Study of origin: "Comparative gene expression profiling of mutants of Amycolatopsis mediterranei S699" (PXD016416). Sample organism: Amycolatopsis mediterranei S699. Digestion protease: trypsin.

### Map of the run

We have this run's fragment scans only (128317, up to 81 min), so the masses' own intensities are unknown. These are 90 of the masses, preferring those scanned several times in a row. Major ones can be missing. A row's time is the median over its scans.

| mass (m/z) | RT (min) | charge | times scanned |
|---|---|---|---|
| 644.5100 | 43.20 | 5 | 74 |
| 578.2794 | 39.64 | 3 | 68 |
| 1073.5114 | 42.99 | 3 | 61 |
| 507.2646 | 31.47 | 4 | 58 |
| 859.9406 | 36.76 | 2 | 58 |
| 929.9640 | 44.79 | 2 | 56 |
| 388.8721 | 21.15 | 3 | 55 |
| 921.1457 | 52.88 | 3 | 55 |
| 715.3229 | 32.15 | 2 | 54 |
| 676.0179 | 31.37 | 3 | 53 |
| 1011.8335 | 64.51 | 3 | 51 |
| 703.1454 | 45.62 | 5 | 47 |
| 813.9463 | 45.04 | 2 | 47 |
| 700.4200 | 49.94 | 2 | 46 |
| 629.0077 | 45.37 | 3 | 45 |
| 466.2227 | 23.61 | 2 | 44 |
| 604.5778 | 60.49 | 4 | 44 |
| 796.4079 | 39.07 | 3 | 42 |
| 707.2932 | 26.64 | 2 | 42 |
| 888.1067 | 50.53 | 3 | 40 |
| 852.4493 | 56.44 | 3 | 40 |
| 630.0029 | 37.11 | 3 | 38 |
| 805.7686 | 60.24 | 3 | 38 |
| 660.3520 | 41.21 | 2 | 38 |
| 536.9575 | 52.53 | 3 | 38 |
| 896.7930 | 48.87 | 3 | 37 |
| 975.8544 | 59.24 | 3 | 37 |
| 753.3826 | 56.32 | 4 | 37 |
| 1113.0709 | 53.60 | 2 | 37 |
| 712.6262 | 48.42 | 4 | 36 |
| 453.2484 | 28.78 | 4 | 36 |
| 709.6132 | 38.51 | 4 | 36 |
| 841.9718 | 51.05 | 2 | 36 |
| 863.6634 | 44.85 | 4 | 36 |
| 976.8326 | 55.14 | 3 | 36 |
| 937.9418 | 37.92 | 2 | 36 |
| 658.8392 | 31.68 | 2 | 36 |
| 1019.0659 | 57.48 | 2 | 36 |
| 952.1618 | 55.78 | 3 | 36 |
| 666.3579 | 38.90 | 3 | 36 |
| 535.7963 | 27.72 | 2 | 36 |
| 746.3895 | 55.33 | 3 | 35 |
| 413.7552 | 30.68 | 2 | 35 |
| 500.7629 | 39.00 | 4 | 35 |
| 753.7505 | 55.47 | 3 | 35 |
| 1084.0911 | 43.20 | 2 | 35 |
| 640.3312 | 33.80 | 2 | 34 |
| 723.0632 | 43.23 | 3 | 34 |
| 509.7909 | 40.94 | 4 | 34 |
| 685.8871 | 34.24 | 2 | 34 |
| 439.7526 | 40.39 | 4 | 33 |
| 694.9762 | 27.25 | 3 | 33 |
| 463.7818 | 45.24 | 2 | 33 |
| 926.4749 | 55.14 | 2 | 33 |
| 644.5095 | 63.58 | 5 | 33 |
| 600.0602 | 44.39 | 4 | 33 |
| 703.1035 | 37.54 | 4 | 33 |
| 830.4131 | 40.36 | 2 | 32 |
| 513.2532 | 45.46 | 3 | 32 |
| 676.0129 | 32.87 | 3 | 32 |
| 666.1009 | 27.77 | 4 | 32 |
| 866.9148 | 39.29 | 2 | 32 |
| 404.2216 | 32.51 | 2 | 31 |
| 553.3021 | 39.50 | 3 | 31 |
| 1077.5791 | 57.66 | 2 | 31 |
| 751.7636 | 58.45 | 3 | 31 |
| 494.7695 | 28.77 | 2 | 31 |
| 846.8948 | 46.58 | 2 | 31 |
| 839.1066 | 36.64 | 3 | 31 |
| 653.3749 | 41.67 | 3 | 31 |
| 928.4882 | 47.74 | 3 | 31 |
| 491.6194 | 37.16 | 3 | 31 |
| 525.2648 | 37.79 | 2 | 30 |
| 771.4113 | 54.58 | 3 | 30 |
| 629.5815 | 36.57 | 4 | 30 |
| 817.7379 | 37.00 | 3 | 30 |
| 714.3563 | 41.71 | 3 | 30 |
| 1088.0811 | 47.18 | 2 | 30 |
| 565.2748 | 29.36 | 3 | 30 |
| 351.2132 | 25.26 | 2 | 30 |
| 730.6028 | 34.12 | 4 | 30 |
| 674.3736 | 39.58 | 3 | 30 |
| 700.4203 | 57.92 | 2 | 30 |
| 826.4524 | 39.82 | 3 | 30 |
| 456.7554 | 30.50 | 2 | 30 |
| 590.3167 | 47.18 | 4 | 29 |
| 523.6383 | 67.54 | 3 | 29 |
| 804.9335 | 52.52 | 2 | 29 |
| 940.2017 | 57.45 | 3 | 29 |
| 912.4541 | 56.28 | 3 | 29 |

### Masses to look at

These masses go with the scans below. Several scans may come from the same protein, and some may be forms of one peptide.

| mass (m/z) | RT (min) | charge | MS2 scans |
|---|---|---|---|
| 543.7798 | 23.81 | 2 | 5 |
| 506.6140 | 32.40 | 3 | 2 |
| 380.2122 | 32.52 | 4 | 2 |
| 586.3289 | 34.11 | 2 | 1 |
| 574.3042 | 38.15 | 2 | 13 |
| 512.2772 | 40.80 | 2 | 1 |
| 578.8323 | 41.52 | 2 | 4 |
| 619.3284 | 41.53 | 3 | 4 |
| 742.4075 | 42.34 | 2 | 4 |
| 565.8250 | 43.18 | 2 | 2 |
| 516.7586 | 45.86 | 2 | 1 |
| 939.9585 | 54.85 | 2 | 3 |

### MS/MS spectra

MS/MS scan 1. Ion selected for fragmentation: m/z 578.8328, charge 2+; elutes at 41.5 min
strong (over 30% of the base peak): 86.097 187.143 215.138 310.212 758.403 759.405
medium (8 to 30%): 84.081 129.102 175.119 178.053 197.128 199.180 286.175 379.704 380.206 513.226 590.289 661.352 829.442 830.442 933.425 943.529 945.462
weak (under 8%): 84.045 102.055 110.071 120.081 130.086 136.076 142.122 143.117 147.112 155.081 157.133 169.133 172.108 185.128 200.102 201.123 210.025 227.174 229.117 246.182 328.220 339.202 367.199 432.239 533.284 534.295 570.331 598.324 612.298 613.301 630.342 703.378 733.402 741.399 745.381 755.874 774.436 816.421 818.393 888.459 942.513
What it could be:
- LTLAPGATGEVK: confident, 99%
Assignments: 147.112 y_1; 246.182 y_2; 432.239 y_4; 533.284 y_5; 661.352 y_7; 758.403 y_8; 379.704 y_8²⁺; 829.442 y_9; 942.513 y_10; 215.138 b_2; 328.220 b_3; 129.102 y_1-H2O; 130.086 y_1-NH3; 197.128 b_2-H2O; 310.212 b_3-H2O; 187.143 a_2; 155.081 int(PG); 157.133 int(LA-CO); 185.128 int(LA); 201.123 int(EV-CO); 229.117 int(EV); 286.175 int(TLA); 339.202 int(LAPG); 513.226 int(PGATGE); 84.045 imm E-H2O; 84.081 imm K-NH3; 86.097 imm L/I; 102.055 imm E

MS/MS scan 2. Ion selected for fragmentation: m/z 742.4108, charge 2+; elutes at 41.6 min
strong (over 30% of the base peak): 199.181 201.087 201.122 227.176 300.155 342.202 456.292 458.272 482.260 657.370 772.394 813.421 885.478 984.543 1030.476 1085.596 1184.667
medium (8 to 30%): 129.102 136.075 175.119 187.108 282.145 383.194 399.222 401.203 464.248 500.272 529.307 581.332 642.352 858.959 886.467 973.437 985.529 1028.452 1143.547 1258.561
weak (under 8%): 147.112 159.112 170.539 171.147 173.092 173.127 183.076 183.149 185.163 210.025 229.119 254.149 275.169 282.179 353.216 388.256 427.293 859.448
What it could be:
- EAVVTVLDQAPVSR: confident, 99%
Assignments: 175.119 y_1; 458.272 y_4; 529.307 y_5; 657.370 y_6; 772.394 y_7; 885.478 y_8; 984.543 y_9; 1085.596 y_10; 1184.667 y_11; 201.087 b_2; 300.155 b_3; 399.222 b_4; 500.272 b_5; 183.076 b_2-H2O; 282.145 b_3-H2O; 482.260 b_5-H2O; 581.332 b_6-H2O; 173.092 a_2; 159.112 int(VS-CO); 173.127 int(VT-CO); 187.108 int(VS); 201.122 int(VT); 229.119 int(LD)
Probably co-isolated: LLDIGC[+57.0215]GNGEPAIR (2+), giving 227.176 b_2; 342.202 b_3; 456.292 y_4; 642.352 y_6; 813.421 y_8; 1030.476 y_10

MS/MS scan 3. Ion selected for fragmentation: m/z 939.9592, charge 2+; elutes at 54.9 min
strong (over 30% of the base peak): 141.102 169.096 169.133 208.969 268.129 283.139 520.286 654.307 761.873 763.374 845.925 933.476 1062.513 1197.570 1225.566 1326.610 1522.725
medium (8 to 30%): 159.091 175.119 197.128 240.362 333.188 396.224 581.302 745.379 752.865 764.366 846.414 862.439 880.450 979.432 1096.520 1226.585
What it could be:
- TSPAPVETSELGEFTWK: confident, 99%
Assignments: 333.188 y_2; 581.302 y_4; 880.450 y_7; 1096.520 y_9; 1197.570 y_10; 1326.610 y_11; 1522.725 y_13; 761.873 y_13²⁺; 862.439 y_7-H2O; 752.865 y_13-H2O²⁺; 268.129 b_3-H2O; 141.102 int(PA-CO); 169.096 int(PA); 169.133 int(PV-CO); 197.128 int(PV); 159.091 imm W

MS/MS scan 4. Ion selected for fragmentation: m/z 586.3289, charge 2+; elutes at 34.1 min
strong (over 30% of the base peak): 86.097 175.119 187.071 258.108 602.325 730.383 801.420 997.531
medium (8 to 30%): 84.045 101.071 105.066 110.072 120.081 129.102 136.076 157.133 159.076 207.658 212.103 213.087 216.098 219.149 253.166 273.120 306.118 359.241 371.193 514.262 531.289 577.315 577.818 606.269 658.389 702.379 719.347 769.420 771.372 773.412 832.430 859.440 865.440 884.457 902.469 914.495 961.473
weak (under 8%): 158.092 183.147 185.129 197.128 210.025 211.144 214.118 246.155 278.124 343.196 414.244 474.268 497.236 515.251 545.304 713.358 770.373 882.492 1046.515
What it could be:
- LREDLAALDR: probable, 90%
Assignments: 175.119 y_1; 474.268 y_4; 545.304 y_5; 658.389 y_6; 773.412 y_7; 514.262 b_4; 769.420 b_7; 997.531 b_9; 158.092 y_1-NH3; 273.120 y_2-NH3; 253.166 b_2-NH3; 497.236 b_4-NH3; 577.315 prec-H2O²⁺; 84.045 imm E-H2O; 86.097 imm L/I
Probably co-isolated: DAAIAQAGDLAR (2+), giving 187.071 b_2; 246.155 y_2; 258.108 b_3; 359.241 y_3; 371.193 b_4; 531.289 y_5; 602.325 y_6; 730.383 y_7; 801.420 y_8

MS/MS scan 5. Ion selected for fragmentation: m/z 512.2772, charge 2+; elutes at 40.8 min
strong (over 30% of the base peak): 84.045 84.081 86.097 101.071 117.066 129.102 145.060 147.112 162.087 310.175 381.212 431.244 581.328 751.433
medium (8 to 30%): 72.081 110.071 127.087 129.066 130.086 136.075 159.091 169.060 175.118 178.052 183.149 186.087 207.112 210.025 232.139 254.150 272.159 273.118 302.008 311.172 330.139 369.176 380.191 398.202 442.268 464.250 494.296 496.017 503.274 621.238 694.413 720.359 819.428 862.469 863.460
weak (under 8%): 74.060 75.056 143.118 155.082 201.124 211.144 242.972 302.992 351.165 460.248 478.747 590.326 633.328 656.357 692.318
What it could be:
- SGQGLSLAYK: confident, 99%
Assignments: 147.112 y_1; 310.175 y_2; 381.212 y_3; 494.296 y_4; 581.328 y_5; 694.413 y_6; 751.433 y_7; 145.060 b_2; 273.118 b_3; 330.139 b_4; 129.102 y_1-H2O; 130.086 y_1-NH3; 862.469 y_8-NH3; 431.244 y_8-H2O²⁺; 460.248 y_9-NH3²⁺; 117.066 a_2; 503.274 prec-H2O²⁺; 186.087 int(GQ); 201.124 int(LS); 254.150 int(SLA-H2O); 272.159 int(SLA); 84.045 imm Q-NH3; 84.081 imm K-NH3; 86.097 imm L/I; 101.071 imm Q; 136.075 imm Y

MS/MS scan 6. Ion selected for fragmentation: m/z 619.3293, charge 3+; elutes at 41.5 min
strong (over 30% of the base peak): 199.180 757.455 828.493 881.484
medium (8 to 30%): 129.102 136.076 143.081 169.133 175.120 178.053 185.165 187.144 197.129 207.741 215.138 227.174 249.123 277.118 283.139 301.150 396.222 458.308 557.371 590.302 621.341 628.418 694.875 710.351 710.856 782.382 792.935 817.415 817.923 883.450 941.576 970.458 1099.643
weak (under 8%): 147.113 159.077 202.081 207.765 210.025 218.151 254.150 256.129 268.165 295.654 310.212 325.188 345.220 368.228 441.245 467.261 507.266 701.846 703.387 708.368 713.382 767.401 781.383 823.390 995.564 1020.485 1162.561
What it could be: unassigned

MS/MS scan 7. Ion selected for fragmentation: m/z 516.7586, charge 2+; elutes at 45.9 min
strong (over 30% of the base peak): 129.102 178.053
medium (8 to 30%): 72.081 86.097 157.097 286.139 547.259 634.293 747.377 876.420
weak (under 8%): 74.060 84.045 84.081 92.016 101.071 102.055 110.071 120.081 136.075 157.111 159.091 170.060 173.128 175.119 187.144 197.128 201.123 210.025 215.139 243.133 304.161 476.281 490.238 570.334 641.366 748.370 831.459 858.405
What it could be:
- GVELSGWRE: confident, 99%
Assignments: 304.161 y_2; 490.238 y_3; 547.259 y_4; 634.293 y_5; 747.377 y_6; 876.420 y_7; 157.097 b_2; 286.139 b_3; 858.405 y_7-H2O; 129.102 a_2; 173.128 int(LS-CO); 201.123 int(LS); 215.139 int(EL-CO); 243.133 int(EL); 72.081 imm V; 84.045 imm E-H2O; 86.097 imm L/I; 102.055 imm E; 159.091 imm W

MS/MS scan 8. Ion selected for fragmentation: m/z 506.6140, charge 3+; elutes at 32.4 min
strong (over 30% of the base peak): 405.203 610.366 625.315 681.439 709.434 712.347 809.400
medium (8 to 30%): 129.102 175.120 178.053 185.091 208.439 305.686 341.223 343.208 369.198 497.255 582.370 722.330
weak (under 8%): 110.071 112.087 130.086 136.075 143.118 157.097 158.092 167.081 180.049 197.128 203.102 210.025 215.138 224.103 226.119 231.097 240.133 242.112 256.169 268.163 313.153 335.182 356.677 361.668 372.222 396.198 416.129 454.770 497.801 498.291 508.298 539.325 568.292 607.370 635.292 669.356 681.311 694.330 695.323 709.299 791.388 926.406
What it could be:
- VSRPVAVPSGAQGHR: confident, 99%
Assignments: 175.120 y_1; 369.198 y_3; 497.255 y_4; 568.292 y_5; 625.315 y_6; 712.347 y_7; 356.677 y_7²⁺; 809.400 y_8; 405.203 y_8²⁺; 343.208 b_3; 539.325 b_5; 610.366 b_6; 305.686 b_6²⁺; 709.434 b_7; 158.092 y_1-NH3; 694.330 y_7-H2O; 695.323 y_7-NH3; 791.388 y_8-H2O; 396.198 y_8-H2O²⁺; 582.370 a_6; 681.439 a_7; 157.097 int(PS-CO); 167.081 int(PS-H2O); 185.091 int(PS); 197.128 int(PV); 224.103 int(PSG-H2O); 242.112 int(PSG); 268.163 int(PVA); 110.071 imm H; 112.087 imm R-NH3

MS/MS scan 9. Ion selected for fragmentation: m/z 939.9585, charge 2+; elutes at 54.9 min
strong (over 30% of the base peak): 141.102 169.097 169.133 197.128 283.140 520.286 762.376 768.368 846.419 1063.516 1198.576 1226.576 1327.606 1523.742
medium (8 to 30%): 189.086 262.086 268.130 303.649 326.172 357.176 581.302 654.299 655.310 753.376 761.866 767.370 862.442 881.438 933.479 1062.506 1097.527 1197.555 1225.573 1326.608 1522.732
The same precursor as scan 3 and at about the same time. Recurring here: that scan's y_4, y_10, y_11, y_13 and y_13²⁺.
What it could be:
- TSPAPVETSELGEFTWK: probable, 90%
Assignments: 581.302 y_4; 767.370 y_6; 1197.555 y_10; 1326.608 y_11; 1522.732 y_13; 761.866 y_13²⁺; 189.086 b_2; 357.176 b_4; 862.442 y_7-H2O; 655.310 y_11-NH3²⁺; 268.130 b_3-H2O; 1327.606 y_11 13C

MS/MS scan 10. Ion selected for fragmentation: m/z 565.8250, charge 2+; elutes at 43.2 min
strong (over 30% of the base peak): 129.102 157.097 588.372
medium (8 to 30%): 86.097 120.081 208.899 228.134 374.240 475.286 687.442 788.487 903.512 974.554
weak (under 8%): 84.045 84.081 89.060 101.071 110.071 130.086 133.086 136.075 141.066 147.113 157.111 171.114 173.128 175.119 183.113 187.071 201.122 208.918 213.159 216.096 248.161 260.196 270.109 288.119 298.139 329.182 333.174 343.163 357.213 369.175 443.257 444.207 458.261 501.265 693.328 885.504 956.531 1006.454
What it could be:
- GVADTVLTNLK: confident, 99%
Assignments: 147.113 y_1; 260.196 y_2; 374.240 y_3; 475.286 y_4; 588.372 y_5; 687.442 y_6; 788.487 y_7; 903.512 y_8; 974.554 y_9; 157.097 b_2; 228.134 b_3; 343.163 b_4; 444.207 b_5; 130.086 y_1-NH3; 357.213 y_3-NH3; 458.261 y_4-NH3; 885.504 y_8-H2O; 443.257 y_8-H2O²⁺; 956.531 y_9-H2O; 129.102 a_2; 171.114 int(VA); 173.128 int(TV-CO); 183.113 int(TV-H2O); 187.071 int(AD); 201.122 int(TV); 213.159 int(VL); 216.096 int(TN); 270.109 int(ADT-H2O); 288.119 int(ADT); 329.182 int(LTN); 84.081 imm K-NH3; 86.097 imm L/I

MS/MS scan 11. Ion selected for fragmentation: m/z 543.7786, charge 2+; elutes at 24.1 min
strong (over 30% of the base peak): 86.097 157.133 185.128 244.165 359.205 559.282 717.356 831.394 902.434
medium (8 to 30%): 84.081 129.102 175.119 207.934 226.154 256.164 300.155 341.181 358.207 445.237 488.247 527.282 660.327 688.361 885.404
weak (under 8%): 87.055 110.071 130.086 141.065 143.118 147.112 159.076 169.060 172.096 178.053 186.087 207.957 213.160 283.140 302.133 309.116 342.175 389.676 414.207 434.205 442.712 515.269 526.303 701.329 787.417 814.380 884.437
What it could be:
- ALANGTAEPSR: confident, 99%
Assignments: 175.119 y_1; 359.205 y_3; 488.247 y_4; 559.282 y_5; 660.327 y_6; 717.356 y_7; 831.394 y_8; 902.434 y_9; 185.128 b_2; 256.164 b_3; 342.175 y_3-NH3; 814.380 y_8-NH3; 885.404 y_9-NH3; 442.712 y_9-H2O²⁺; 157.133 a_2; 141.065 int(GT-H2O); 159.076 int(GT); 186.087 int(AN); 302.133 int(TAE); 86.097 imm L/I; 87.055 imm N

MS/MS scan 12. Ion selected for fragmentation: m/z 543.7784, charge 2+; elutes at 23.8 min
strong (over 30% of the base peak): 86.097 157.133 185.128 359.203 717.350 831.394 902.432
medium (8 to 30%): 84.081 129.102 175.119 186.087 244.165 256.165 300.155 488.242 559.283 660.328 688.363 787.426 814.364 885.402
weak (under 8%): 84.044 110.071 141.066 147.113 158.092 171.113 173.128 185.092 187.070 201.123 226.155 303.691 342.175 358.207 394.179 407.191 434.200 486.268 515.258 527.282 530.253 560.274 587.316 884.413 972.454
Same precursor as scan 11 and at about the same time. Recurring here: that scan's y_1, y_3, y_4, y_5, y_6, y_7, y_8 and y_9.
What it could be:
- ALANGTAEPSR: confident, 99%
Assignments: 175.119 y_1; 359.203 y_3; 488.242 y_4; 559.283 y_5; 660.328 y_6; 717.350 y_7; 831.394 y_8; 902.432 y_9; 185.128 b_2; 256.165 b_3; 158.092 y_1-NH3; 342.175 y_3-NH3; 814.364 y_8-NH3; 407.191 y_8-H2O²⁺; 884.413 y_9-H2O; 885.402 y_9-NH3; 157.133 a_2; 185.092 int(PS); 186.087 int(AN); 84.044 imm E-H2O; 86.097 imm L/I

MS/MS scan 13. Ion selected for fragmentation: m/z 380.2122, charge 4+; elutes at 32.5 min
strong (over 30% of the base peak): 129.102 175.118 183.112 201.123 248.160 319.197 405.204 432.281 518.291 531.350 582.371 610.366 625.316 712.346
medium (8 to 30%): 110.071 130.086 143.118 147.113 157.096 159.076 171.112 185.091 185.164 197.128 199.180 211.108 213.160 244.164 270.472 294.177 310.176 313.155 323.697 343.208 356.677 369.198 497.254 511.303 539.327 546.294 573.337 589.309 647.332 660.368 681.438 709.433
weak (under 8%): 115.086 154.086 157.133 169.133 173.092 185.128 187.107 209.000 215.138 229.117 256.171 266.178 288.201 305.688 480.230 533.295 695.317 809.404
Same neutral mass as scan 8, in a different charge state and at about the same time. Recurring here: that scan's y_1, y_3, y_4, y_6, y_7, y_7²⁺, y_8 and y_8²⁺.
What it could be:
- VSRPVAVPSGAQGHR: confident, 99%
Assignments: 175.118 y_1; 369.198 y_3; 497.254 y_4; 625.316 y_6; 712.346 y_7; 356.677 y_7²⁺; 809.404 y_8; 405.204 y_8²⁺; 270.472 y_8³⁺; 187.107 b_2; 343.208 b_3; 539.327 b_5; 610.366 b_6; 305.688 b_6²⁺; 709.433 b_7; 480.230 y_4-NH3; 695.317 y_7-NH3; 582.371 a_6; 681.438 a_7; 110.071 imm H

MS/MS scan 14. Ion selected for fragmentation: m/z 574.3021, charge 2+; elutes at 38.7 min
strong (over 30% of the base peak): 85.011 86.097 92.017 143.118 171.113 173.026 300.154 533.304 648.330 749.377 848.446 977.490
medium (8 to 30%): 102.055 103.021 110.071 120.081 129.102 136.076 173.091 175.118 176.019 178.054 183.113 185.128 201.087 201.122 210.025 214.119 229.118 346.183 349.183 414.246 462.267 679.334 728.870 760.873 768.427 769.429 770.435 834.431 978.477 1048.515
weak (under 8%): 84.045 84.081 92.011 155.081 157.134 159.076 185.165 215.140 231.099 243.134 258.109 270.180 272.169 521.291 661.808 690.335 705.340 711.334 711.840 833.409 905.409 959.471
What it could be:
- VAEVTDALSSR: confident, 99%
Assignments: 175.118 y_1; 349.183 y_3; 462.267 y_4; 533.304 y_5; 648.330 y_6; 749.377 y_7; 848.446 y_8; 977.490 y_9; 1048.515 y_10; 171.113 b_2; 300.154 b_3; 959.471 y_9-H2O; 143.118 a_2; 157.134 int(AL-CO); 173.091 int(AE-CO); 183.113 int(VT-H2O); 185.128 int(AL); 201.087 int(AE); 201.122 int(VT); 229.118 int(EV); 84.045 imm E-H2O; 86.097 imm L/I; 102.055 imm E

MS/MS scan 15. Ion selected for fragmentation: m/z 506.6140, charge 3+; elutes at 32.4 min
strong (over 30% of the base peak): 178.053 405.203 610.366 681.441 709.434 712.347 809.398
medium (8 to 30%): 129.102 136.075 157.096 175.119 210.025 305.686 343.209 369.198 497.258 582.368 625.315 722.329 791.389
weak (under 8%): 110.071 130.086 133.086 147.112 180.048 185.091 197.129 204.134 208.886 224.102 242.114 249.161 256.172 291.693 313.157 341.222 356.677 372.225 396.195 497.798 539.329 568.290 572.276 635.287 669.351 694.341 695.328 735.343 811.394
Same precursor as scan 8 and at about the same time. Recurring here: that scan's y_3, y_4, y_5, y_6, y_7, y_7²⁺, y_8 and y_8²⁺.
What it could be:
- VSRPVAVPSGAQGHR: confident, 99%
Assignments: 175.119 y_1; 369.198 y_3; 497.258 y_4; 568.290 y_5; 625.315 y_6; 313.157 y_6²⁺; 712.347 y_7; 356.677 y_7²⁺; 809.398 y_8; 405.203 y_8²⁺; 343.209 b_3; 539.329 b_5; 610.366 b_6; 305.686 b_6²⁺; 709.434 b_7; 694.341 y_7-H2O; 791.389 y_8-H2O; 396.195 y_8-H2O²⁺; 582.368 a_6; 681.441 a_7; 157.096 int(PS-CO); 185.091 int(PS); 197.129 int(PV); 224.102 int(PSG-H2O); 242.114 int(PSG); 110.071 imm H

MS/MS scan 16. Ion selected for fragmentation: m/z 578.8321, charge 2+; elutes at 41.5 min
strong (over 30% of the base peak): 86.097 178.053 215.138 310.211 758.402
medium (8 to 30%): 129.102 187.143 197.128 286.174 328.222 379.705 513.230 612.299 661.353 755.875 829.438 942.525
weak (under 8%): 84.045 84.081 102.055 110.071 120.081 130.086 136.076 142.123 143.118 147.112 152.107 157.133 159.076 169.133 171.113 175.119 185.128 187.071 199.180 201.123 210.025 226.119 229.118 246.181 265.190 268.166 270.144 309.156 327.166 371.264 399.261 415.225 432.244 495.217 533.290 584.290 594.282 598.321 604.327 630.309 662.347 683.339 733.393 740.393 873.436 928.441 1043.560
The same precursor as scan 1 and at about the same time. Recurring here: that scan's y_2, y_4, y_5, y_7, y_8, y_8²⁺, y_9 and y_10.
What it could be:
- LTLAPGATGEVK: confident, 99%
Assignments: 147.112 y_1; 246.181 y_2; 432.244 y_4; 533.290 y_5; 604.327 y_6; 661.353 y_7; 758.402 y_8; 379.705 y_8²⁺; 829.438 y_9; 415.225 y_9²⁺; 942.525 y_10; 1043.560 y_11; 215.138 b_2; 328.222 b_3; 399.261 b_4; 129.102 y_1-H2O; 130.086 y_1-NH3; 740.393 y_8-H2O; 197.128 b_2-H2O; 310.211 b_3-H2O; 187.143 a_2; 371.264 a_4; 157.133 int(LA-CO); 159.076 int(TG); 185.128 int(LA); 187.071 int(GE); 201.123 int(EV-CO); 226.119 int(APG); 229.118 int(EV); 268.166 int(TLA-H2O); 286.174 int(TLA); 327.166 int(PGAT); 513.230 int(PGATGE); 84.045 imm E-H2O; 84.081 imm K-NH3; 86.097 imm L/I; 102.055 imm E

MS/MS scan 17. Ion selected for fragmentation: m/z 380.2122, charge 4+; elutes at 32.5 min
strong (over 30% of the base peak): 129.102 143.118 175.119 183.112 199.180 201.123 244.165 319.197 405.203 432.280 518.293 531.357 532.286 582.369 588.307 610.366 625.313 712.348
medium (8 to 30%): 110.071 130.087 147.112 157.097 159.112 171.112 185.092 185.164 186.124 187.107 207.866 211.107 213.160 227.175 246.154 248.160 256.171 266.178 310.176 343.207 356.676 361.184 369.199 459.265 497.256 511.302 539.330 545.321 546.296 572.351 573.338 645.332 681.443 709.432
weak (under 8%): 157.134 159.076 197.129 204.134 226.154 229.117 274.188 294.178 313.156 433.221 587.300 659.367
Same precursor as scan 13 and at about the same time. The peaks in common include scan 13's b_7, y_1, y_3, y_4, y_6, y_7, y_7²⁺ and y_8²⁺.
What it could be:
- VSRPVAVPSGAQGHR: confident, 99%
Assignments: 175.119 y_1; 369.199 y_3; 497.256 y_4; 625.313 y_6; 313.156 y_6²⁺; 712.348 y_7; 356.676 y_7²⁺; 405.203 y_8²⁺; 187.107 b_2; 343.207 b_3; 539.330 b_5; 610.366 b_6; 709.432 b_7; 159.112 a_2; 582.369 a_6; 681.443 a_7; 110.071 imm H

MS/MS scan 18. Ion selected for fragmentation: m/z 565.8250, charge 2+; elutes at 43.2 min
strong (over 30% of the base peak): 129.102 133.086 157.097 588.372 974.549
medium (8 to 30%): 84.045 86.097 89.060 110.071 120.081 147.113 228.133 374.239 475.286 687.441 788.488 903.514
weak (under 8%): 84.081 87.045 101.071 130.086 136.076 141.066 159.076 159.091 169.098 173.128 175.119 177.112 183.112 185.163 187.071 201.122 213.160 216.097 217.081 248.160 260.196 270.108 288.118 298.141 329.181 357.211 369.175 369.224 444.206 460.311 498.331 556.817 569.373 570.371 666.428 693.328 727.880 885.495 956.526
The same precursor as scan 10 and at about the same time. Recurring here: that scan's y_2, y_3, y_4, y_5, y_6, y_7, y_8 and y_9.
What it could be:
- GVADTVLTNLK: confident, 99%
Assignments: 147.113 y_1; 260.196 y_2; 374.239 y_3; 475.286 y_4; 588.372 y_5; 687.441 y_6; 788.488 y_7; 903.514 y_8; 974.549 y_9; 157.097 b_2; 228.133 b_3; 444.206 b_5; 130.086 y_1-NH3; 357.211 y_3-NH3; 885.495 y_8-H2O; 129.102 a_2; 556.817 prec-H2O²⁺; 159.076 int(AD-CO); 173.128 int(TV-CO); 183.112 int(TV-H2O); 185.163 int(VL-CO); 187.071 int(AD); 201.122 int(TV); 213.160 int(VL); 216.097 int(TN); 217.081 int(DT); 270.108 int(ADT-H2O); 288.118 int(ADT); 329.181 int(LTN); 84.081 imm K-NH3; 86.097 imm L/I

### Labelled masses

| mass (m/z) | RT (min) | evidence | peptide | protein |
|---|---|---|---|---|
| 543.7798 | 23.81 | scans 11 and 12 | ALANGTAEPSR | Aspartate ammonia-lyase (A0A9R0NUM2) |
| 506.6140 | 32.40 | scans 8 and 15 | VSRPVAVPSGAQGHR | Aspartate ammonia-lyase (A0A9R0NUM2) |
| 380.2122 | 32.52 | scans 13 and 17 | VSRPVAVPSGAQGHR | Aspartate ammonia-lyase (A0A9R0NUM2) |
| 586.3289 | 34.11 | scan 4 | LREDLAALDR | Aspartate ammonia-lyase (A0A9R0NUM2) |
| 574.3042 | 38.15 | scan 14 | VAEVTDALSSR | Aspartate ammonia-lyase (A0A9R0NUM2) |
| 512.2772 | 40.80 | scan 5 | SGQGLSLAYK | DUF3558 domain-containing protein (A0A9R0ULF1) |
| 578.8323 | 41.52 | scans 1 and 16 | LTLAPGATGEVK | Aspartate ammonia-lyase (A0A9R0NUM2) |
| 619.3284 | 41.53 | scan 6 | no label | - |
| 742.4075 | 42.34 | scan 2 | EAVVTVLDQAPVSR | Aspartate ammonia-lyase (A0A9R0NUM2) |
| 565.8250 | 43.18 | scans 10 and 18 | GVADTVLTNLK | DUF3558 domain-containing protein (A0A9R0ULF1) |
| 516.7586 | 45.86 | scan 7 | GVELSGWRE | Aspartate ammonia-lyase (A0A9R0NUM2) |
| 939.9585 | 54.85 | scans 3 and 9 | TSPAPVETSELGEFTWK | Aspartate ammonia-lyase (A0A9R0NUM2) |

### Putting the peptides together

- Scans 1, 2, 3, 4, 7, 8, 9, 11, 12, 13, 14, 15, 16 and 17: 8 peptides of Aspartate ammonia-lyase (RAM_12240, A0A9R0NUM2). These scans cover residues 121-142, 160-169, 319-333, 446-459, 470-498 and 508-516 of its 516 residues.
- Scans 5, 10 and 18: 2 peptides of DUF3558 domain-containing protein (RAM_47825, A0A9R0ULF1). These scans cover residues 98-107 and 177-187 of its 190 residues.